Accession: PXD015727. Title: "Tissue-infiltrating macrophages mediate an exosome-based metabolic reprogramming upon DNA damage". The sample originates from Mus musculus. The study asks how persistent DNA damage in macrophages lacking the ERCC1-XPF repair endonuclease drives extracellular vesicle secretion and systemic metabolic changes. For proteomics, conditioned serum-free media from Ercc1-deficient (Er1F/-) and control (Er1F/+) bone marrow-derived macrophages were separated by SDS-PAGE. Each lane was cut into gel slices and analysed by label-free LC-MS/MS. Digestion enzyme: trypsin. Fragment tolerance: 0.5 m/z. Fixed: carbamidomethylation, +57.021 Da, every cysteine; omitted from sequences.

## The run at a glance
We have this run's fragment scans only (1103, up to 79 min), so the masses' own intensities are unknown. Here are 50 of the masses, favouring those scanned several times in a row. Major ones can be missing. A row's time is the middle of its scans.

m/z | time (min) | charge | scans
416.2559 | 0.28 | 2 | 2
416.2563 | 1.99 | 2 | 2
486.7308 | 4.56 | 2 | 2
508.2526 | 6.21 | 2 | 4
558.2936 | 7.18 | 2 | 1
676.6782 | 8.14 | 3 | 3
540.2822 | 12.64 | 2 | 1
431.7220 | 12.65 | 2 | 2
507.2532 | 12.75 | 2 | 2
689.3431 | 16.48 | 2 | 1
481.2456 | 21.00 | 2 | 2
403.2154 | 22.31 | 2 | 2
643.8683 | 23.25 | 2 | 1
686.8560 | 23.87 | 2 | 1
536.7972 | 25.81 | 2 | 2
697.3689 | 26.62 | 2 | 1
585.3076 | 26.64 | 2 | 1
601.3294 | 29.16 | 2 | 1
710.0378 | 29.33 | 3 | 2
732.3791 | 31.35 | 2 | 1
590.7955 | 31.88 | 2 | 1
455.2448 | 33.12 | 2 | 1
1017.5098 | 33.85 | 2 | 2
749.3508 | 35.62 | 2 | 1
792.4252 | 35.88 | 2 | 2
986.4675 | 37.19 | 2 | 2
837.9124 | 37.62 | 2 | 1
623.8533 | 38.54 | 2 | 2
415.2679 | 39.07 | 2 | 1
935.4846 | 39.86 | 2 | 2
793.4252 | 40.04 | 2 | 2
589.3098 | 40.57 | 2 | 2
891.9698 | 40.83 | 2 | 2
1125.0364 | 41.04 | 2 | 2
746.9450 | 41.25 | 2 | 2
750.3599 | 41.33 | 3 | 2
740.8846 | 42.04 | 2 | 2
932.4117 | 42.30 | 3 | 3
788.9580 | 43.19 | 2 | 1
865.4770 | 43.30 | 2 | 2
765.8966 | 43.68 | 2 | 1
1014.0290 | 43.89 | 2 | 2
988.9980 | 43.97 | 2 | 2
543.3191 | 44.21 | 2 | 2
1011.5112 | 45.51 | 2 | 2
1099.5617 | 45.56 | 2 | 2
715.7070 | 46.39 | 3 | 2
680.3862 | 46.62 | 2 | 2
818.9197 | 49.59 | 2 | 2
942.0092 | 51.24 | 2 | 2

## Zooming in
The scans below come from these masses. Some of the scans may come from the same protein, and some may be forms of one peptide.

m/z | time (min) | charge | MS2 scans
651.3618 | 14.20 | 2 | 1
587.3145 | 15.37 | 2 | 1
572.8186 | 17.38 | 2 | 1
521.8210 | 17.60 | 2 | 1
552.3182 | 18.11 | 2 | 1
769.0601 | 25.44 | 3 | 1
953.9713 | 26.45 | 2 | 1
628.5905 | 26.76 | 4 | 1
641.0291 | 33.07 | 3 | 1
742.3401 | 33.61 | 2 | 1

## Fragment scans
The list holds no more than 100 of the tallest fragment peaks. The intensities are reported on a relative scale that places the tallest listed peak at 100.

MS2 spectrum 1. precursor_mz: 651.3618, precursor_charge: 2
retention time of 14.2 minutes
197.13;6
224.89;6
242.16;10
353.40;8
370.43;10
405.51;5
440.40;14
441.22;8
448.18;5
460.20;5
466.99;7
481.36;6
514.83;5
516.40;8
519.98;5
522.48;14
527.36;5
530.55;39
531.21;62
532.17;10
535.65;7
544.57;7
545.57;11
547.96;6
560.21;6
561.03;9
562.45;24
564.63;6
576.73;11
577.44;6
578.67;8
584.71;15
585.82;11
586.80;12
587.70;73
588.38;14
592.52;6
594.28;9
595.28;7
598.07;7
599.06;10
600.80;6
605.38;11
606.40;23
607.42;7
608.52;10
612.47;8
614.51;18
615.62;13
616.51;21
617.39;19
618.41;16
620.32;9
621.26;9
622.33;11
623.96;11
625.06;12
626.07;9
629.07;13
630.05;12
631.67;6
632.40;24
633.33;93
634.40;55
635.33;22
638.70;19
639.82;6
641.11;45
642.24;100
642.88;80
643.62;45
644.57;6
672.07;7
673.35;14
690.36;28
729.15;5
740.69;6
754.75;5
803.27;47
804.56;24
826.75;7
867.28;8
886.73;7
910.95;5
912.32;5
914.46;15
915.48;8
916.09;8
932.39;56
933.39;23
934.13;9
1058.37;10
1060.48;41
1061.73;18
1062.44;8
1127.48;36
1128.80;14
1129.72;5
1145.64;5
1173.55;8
Ranked matches:
1) KIKEIQNTGDR (prob. 0.99)
What each peak is:
ion	m/z
y4	448.18
y5	562.45
y6	690.36
y7	803.27
y8	932.39
y9	1060.48
y9^2+	531.21
y10	1173.55
y10^2+	587.70
b2	242.16
b3	370.43
b5	612.47
b10	1127.48
b4-H2O	481.36
b5-H2O	594.28
parent-H2O^2+	642.24
y8 iso1	933.39

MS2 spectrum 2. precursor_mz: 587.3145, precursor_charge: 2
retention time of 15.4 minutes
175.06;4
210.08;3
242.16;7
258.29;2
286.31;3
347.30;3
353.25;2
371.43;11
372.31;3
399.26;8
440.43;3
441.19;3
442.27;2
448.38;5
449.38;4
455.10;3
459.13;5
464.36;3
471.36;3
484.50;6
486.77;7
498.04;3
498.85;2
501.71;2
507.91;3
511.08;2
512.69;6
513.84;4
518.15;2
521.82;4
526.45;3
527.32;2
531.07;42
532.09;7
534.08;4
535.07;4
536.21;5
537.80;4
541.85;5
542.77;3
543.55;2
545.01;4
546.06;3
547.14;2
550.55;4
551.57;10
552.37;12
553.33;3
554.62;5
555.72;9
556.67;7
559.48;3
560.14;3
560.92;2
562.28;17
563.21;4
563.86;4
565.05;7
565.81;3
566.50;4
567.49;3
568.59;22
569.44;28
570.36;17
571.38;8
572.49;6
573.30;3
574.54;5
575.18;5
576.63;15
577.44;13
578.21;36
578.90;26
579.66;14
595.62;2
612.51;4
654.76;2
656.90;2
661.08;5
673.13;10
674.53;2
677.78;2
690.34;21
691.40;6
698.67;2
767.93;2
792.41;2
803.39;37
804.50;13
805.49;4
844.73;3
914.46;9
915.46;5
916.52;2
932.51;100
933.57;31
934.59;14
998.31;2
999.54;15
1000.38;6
Compared with scan 1, this peptide measures about 128.09 Da lighter. The peaks in common include that scan's y4, y5, y6, y7, y8 and y9^2+. Moved by the same mass: that scan's b3 to 242.16 (b2 here), b10 to 999.54 (b9 here).
Ranked matches:
1) IKEIQNTGDR (prob. 0.99)
What each peak is:
ion	m/z
y1	175.06
y3	347.30
y4	448.38
y5	562.28
y6	690.34
y7	803.39
y8	932.51
y9^2+	531.07
b2	242.16
b3	371.43
b9	999.54
y8-H2O	914.46
b3-H2O	353.25
parent-H2O^2+	578.21
b3 iso1	372.31
y5 iso1	563.21
y6 iso1	691.40
y7 iso1	804.50
y8 iso1	933.57
b9 iso1	1000.38

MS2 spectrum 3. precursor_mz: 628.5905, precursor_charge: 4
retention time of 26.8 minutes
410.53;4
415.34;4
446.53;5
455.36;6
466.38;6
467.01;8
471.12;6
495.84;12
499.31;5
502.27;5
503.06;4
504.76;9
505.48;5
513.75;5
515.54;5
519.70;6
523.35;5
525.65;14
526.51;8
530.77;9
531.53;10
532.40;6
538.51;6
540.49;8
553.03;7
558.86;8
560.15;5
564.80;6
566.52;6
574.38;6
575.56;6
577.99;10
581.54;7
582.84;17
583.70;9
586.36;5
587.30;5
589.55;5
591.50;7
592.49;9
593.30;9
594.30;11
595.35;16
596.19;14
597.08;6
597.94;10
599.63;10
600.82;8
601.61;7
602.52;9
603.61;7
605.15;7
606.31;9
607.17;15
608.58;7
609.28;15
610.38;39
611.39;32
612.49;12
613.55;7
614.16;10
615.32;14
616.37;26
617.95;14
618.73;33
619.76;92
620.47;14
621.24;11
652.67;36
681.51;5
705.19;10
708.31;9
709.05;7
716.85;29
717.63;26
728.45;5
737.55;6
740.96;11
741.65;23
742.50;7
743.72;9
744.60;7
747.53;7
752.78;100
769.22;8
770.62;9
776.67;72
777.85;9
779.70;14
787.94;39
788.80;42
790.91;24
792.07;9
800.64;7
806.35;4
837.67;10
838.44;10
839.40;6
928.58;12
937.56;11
Ranked matches:
1) LASQAKPAAVAAENEEIGAHIKHR (prob. 0.99)
What each peak is:
ion	m/z
y12^2+	716.85
y13^2+	752.78
y14^2+	787.94
y15^2+	837.67
y22^3+	776.67
b10	937.56
b16^2+	790.91
y11^2+ or b14-H2O^2+	652.67

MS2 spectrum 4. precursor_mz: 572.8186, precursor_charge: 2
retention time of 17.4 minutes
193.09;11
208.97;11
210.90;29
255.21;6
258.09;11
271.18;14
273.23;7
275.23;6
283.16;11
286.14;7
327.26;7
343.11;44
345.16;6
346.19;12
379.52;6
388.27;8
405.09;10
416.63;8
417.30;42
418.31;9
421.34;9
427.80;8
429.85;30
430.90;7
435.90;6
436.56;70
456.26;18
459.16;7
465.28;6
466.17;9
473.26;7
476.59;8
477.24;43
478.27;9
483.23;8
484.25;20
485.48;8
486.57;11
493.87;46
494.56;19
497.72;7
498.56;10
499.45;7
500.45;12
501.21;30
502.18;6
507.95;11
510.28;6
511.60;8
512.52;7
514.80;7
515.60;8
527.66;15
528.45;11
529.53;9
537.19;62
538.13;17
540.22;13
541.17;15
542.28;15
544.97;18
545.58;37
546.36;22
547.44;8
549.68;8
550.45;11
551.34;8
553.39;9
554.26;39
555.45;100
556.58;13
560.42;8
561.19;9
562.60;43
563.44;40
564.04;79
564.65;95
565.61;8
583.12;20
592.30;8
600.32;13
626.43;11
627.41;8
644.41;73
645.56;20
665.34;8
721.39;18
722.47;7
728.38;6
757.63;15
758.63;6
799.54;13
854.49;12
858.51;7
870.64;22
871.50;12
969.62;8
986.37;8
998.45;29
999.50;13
Ranked matches:
1) ASDNLVKAAQK (prob. 0.99)
What each peak is:
ion	m/z
y2	275.23
y3	346.19
y4	417.30
y5	545.58
y5^2+	273.23
y6	644.41
y7	757.63
y8^2+	436.56
y9^2+	493.87
y10^2+	537.19
b4	388.27
b5	501.21
b6	600.32
b7	728.38
b8	799.54
b9	870.64
b10	998.45
y9-NH3	969.62
b5-H2O	483.23
b5-NH3	484.25
a5	473.26
parent-H2O^2+	564.04
parent-NH3^2+	564.65
y4 iso1	418.31
b5 iso1	502.18
y6 iso1	645.56
y7 iso1	758.63
b10 iso1	999.50

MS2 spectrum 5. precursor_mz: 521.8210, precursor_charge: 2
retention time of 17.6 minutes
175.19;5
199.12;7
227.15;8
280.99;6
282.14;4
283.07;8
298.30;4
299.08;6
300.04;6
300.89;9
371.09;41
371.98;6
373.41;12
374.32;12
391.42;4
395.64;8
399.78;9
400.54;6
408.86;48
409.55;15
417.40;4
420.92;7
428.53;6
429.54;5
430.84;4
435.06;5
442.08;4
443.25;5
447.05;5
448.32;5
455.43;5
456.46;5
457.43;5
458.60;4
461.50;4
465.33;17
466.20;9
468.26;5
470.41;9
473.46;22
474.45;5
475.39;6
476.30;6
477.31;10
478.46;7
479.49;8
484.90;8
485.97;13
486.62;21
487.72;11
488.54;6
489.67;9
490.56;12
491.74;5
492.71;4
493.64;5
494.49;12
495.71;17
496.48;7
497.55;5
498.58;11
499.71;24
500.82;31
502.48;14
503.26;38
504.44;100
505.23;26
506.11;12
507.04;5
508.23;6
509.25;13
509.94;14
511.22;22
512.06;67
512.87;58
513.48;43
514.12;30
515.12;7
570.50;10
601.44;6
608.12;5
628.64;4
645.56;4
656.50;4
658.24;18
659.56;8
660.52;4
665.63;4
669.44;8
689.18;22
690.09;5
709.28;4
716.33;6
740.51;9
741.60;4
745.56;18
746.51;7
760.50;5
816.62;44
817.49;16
Ranked matches:
1) LLASGKVAQR (prob. 0.99)
What each peak is:
ion	m/z
y1	175.19
y4	473.46
y5	601.44
y7	745.56
y7^2+	373.41
y8	816.62
y8^2+	408.86
b2	227.15
b3	298.30
b6	570.50
b7	669.44
b8	740.51
b8^2+	371.09
y4-H2O	455.43
y4 iso1	474.45
b8 iso1	741.60
y7 iso1	746.51
y8 iso1	817.49

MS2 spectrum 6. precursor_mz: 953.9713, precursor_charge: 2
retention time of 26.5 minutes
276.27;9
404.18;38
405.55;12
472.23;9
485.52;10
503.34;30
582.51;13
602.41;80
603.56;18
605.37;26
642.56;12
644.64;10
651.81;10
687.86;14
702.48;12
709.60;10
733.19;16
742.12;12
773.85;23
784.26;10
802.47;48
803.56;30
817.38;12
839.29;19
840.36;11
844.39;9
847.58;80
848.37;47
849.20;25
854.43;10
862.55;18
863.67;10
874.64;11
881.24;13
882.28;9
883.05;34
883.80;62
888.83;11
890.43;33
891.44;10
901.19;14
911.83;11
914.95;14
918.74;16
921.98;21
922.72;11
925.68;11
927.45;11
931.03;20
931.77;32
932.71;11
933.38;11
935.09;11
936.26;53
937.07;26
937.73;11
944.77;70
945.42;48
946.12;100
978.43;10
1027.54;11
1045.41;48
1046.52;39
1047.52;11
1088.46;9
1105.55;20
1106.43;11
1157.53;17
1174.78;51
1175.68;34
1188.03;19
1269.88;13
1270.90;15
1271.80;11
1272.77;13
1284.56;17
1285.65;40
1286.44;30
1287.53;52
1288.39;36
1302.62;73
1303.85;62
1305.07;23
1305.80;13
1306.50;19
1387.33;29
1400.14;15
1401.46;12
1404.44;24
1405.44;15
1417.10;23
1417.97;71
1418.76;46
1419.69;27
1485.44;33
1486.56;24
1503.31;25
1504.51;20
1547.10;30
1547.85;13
Ranked matches:
1) AAAFEDQENETVVVKEK (prob. 0.99)
What each peak is:
ion	m/z
y2	276.27
y3	404.18
y4	503.34
y5	602.41
y7	802.47
y8	931.77
y9	1045.41
y10	1174.78
y11	1302.62
y11^2+	651.81
y12	1417.97
y12^2+	709.60
y13^2+	773.85
y14^2+	847.58
y15^2+	883.05
y16^2+	918.74
b6	605.37
b7	733.19
b10	1105.55
b13	1404.44
y9-H2O	1027.54
b5-H2O	472.23
b8-H2O	844.39
b10-NH3	1088.46
b12-H2O	1287.53
parent-H2O^2+	944.77
y5 iso1	603.56
y7 iso1	803.56
y8 iso1	932.71
y9 iso1	1046.52
b10 iso1	1106.43
y10 iso1	1175.68
b12-H2O iso1	1288.39
b13 iso1	1405.44

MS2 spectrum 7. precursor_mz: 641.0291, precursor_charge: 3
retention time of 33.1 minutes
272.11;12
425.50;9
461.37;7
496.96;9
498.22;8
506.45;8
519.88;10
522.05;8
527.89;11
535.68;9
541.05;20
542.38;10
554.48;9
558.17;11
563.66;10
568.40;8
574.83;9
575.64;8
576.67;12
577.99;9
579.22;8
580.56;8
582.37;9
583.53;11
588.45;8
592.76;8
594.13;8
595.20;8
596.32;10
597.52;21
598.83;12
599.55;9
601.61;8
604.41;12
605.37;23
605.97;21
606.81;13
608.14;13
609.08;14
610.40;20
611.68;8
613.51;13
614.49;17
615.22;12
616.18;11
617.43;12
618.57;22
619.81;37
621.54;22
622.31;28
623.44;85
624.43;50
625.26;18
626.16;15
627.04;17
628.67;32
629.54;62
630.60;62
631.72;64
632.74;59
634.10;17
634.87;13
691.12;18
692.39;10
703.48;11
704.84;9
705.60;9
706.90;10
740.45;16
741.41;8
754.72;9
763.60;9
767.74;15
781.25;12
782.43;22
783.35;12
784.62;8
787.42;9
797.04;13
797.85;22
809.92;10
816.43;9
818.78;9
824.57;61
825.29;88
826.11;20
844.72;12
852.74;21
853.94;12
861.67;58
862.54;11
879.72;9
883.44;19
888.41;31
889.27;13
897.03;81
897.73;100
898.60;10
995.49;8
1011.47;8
Ranked matches:
1) KAELVKLQQTYSALNSK (prob. 0.99)
What each peak is:
ion	m/z
y4	461.37
y7	782.43
y8	883.44
y9	1011.47
y9^2+	506.45
y11^2+	627.04
y12^2+	691.12
y13^2+	740.45
y14^2+	797.04
y15^2+	861.67
y16^2+	897.03
b9^2+	519.88
b14^2+	787.42
b15^2+	844.72
b16^2+	888.41
y7 iso1	783.35

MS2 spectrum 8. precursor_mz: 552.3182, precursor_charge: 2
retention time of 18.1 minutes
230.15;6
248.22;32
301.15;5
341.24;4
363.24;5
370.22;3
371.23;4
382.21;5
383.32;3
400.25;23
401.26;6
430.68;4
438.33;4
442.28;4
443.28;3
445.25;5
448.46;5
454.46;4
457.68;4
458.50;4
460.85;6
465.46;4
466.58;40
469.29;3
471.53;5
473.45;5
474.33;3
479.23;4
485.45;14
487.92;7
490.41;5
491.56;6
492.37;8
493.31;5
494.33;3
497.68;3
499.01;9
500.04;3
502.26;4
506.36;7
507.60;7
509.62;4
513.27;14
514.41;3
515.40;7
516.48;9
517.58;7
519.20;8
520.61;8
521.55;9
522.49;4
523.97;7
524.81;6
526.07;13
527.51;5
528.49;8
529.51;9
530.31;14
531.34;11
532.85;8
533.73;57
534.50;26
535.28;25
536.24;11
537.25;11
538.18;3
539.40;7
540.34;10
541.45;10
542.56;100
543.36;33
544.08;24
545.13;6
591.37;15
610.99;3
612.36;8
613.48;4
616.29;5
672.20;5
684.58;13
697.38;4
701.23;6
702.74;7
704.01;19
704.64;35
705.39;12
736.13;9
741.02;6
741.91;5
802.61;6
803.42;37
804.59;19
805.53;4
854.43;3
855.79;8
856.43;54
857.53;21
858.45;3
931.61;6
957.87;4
Ranked matches:
1) TAKVLVEDTK (prob. 0.99)
What each peak is:
ion	m/z
y2	248.22
y3	363.24
y4	492.37
y5	591.37
y6	704.64
y7	803.42
y8	931.61
y8^2+	466.58
b3	301.15
b4	400.25
b5	513.27
b6	612.36
b8	856.43
y2-H2O	230.15
b4-H2O	382.21
b4 iso1	401.26
b5 iso1	514.41
b6 iso1	613.48
y7 iso1	804.59
b8 iso1	857.53

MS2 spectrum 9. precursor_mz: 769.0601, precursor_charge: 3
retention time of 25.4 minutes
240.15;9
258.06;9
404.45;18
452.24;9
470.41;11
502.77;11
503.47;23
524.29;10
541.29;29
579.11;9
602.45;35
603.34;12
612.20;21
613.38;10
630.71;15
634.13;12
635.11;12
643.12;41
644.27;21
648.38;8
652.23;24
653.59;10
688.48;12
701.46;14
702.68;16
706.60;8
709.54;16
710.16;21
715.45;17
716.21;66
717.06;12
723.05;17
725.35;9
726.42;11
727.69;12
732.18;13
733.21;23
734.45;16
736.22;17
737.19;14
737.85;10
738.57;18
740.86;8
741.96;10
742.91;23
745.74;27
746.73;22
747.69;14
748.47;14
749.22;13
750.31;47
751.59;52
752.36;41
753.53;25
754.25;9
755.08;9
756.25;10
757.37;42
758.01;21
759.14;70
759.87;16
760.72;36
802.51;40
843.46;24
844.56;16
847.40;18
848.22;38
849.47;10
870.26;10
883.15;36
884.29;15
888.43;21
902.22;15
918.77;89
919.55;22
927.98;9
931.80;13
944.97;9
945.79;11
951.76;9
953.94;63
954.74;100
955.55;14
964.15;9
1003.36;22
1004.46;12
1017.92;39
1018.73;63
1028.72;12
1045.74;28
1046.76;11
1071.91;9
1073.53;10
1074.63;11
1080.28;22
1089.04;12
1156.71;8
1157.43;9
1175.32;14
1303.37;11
Relative to scan 6, this peptide measures about 398.23 Da heavier. Recurring here: scan 6's y4, y5, y7, y9, y12^2+, y14^2+, y15^2+ and y16^2+. Shifted by that mass: scan 6's b6 to 1003.36 (b10 here).
Ranked matches:
1) AAQKAAAFEDQENETVVVKEK (prob. 0.99)
What each peak is:
ion	m/z
y3	404.45
y4	503.47
y5	602.45
y6	701.46
y7	802.51
y9	1045.74
y12^2+	709.54
y14^2+	847.40
y15^2+	883.15
y16^2+	918.77
y17^2+	953.94
y18^2+	1017.92
b5	470.41
b6	541.29
b9	888.43
b10	1003.36
b17^2+	902.22
b18^2+	951.76
b20^2+	1080.28
b5-H2O	452.24
b6-NH3	524.29
y5 iso1	603.34
b10 iso1	1004.46
y9 iso1	1046.76

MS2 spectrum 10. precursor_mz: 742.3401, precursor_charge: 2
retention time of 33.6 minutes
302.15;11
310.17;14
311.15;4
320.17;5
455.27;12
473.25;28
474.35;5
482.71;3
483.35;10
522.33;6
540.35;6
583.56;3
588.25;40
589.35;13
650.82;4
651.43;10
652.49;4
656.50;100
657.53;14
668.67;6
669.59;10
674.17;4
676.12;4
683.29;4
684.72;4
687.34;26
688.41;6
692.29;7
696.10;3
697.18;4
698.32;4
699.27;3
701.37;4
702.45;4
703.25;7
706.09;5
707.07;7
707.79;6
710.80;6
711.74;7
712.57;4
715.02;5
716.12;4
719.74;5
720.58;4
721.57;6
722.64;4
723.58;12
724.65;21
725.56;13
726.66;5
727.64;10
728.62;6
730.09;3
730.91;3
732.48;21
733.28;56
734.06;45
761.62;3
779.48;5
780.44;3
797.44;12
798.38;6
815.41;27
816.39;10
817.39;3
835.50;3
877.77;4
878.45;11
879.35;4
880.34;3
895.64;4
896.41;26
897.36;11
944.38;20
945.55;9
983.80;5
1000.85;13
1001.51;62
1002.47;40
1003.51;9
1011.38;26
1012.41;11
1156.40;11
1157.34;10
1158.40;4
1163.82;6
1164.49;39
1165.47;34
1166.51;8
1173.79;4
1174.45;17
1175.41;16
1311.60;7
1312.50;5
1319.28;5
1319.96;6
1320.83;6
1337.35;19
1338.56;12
Ranked matches:
1) ATFYGEQVDYYK (prob. 0.99)
What each peak is:
ion	m/z
y2	310.17
y3	473.25
y4	588.25
y5	687.34
y6	815.41
y7	944.38
y8	1001.51
y9	1164.49
y10	1311.60
y10^2+	656.50
b3	320.17
b4	483.35
b5	540.35
b8	896.41
b9	1011.38
b10	1174.45
b3-H2O	302.15
b8-H2O	878.45
b10-H2O	1156.40
a4 or y3-H2O	455.27
b7 or y6-H2O	797.44
parent-H2O^2+	733.28
y3 iso1	474.35
y4 iso1	589.35
y5 iso1	688.41
y6 iso1	816.39
b8 iso1	897.36
y7 iso1	945.55
y8 iso1	1002.47
b9 iso1	1012.41
b10-H2O iso1	1157.34
y9 iso1	1165.47
y10 iso1	1312.50

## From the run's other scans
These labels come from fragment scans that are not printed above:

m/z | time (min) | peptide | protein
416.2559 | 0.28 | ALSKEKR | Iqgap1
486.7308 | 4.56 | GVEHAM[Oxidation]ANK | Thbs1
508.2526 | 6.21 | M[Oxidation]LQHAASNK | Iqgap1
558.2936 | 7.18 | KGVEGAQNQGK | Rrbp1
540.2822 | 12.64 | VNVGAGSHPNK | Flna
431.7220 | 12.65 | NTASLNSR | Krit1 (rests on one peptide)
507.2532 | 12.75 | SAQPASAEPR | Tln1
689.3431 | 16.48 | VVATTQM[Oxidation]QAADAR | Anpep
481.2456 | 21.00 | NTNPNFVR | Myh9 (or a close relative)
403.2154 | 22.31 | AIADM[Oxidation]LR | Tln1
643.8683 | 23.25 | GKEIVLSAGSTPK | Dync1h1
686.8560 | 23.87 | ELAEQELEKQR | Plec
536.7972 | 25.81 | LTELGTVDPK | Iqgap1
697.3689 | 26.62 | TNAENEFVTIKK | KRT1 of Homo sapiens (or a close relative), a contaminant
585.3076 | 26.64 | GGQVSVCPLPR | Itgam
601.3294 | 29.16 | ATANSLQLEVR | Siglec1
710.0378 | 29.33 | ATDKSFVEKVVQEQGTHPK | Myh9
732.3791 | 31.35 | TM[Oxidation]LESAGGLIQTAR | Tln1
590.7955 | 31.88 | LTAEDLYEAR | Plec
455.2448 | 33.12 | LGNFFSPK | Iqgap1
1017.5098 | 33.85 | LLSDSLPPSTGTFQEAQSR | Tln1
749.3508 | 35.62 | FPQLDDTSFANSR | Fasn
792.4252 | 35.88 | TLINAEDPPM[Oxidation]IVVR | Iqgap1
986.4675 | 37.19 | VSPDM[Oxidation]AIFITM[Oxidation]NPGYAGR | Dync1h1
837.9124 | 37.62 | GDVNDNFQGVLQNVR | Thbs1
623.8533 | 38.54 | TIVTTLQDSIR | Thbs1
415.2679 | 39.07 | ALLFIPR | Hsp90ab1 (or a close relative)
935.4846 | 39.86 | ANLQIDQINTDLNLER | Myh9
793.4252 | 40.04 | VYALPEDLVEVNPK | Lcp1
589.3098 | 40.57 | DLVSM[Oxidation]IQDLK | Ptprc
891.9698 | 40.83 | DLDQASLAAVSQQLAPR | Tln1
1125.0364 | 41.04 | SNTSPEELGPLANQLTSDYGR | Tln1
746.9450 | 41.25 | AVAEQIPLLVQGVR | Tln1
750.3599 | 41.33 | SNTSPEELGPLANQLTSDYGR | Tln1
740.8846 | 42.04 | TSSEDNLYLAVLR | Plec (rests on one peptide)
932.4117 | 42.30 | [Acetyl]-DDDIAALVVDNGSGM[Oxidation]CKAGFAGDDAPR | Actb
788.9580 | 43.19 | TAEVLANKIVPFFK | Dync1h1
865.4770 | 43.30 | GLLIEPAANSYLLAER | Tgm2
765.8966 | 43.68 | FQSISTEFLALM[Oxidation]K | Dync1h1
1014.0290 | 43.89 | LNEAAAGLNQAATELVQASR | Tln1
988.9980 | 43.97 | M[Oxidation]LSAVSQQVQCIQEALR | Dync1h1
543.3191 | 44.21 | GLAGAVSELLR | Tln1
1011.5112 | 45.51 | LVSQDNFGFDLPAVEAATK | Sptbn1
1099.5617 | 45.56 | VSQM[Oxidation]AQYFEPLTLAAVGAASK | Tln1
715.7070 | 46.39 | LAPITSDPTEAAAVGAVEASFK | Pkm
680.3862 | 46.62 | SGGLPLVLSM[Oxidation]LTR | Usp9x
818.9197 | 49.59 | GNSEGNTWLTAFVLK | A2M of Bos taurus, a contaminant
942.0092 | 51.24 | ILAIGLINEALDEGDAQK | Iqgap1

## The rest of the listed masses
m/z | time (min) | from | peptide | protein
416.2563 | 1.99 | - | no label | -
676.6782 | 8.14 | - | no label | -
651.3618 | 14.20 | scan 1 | KIKEIQNTGDR | Plec
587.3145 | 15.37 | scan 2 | IKEIQNTGDR | Plec
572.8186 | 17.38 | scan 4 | ASDNLVKAAQK | Tln1
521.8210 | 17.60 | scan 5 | LLASGKVAQR | Plec
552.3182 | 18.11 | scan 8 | TAKVLVEDTK | Tln1
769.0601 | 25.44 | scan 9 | AAQKAAAFEDQENETVVVKEK | Tln1
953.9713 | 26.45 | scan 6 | AAAFEDQENETVVVKEK | Tln1
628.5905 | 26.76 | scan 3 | LASQAKPAAVAAENEEIGAHIKHR | Tln1
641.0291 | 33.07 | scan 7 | KAELVKLQQTYSALNSK | Iqgap1
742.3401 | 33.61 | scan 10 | ATFYGEQVDYYK | Iqgap1

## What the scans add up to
- Scans 1, 2 and 5: 3 peptides of Plectin (Plec, Q9QXS1). These scans cover residues 573-582 and 816-826 of its 4691 residues.
- Scans 3, 4, 6, 8 and 9: 5 peptides of Talin-1 (Tln1, P26039). These scans cover residues 1896-1919, 2022-2031 and 2466-2493 of its 2541 residues.
- Scans 7 and 10: 2 peptides of Ras GTPase-activating-like protein IQGAP1 (Iqgap1, Q9JKF1). These scans cover residues 1500-1528 of its 1657 residues.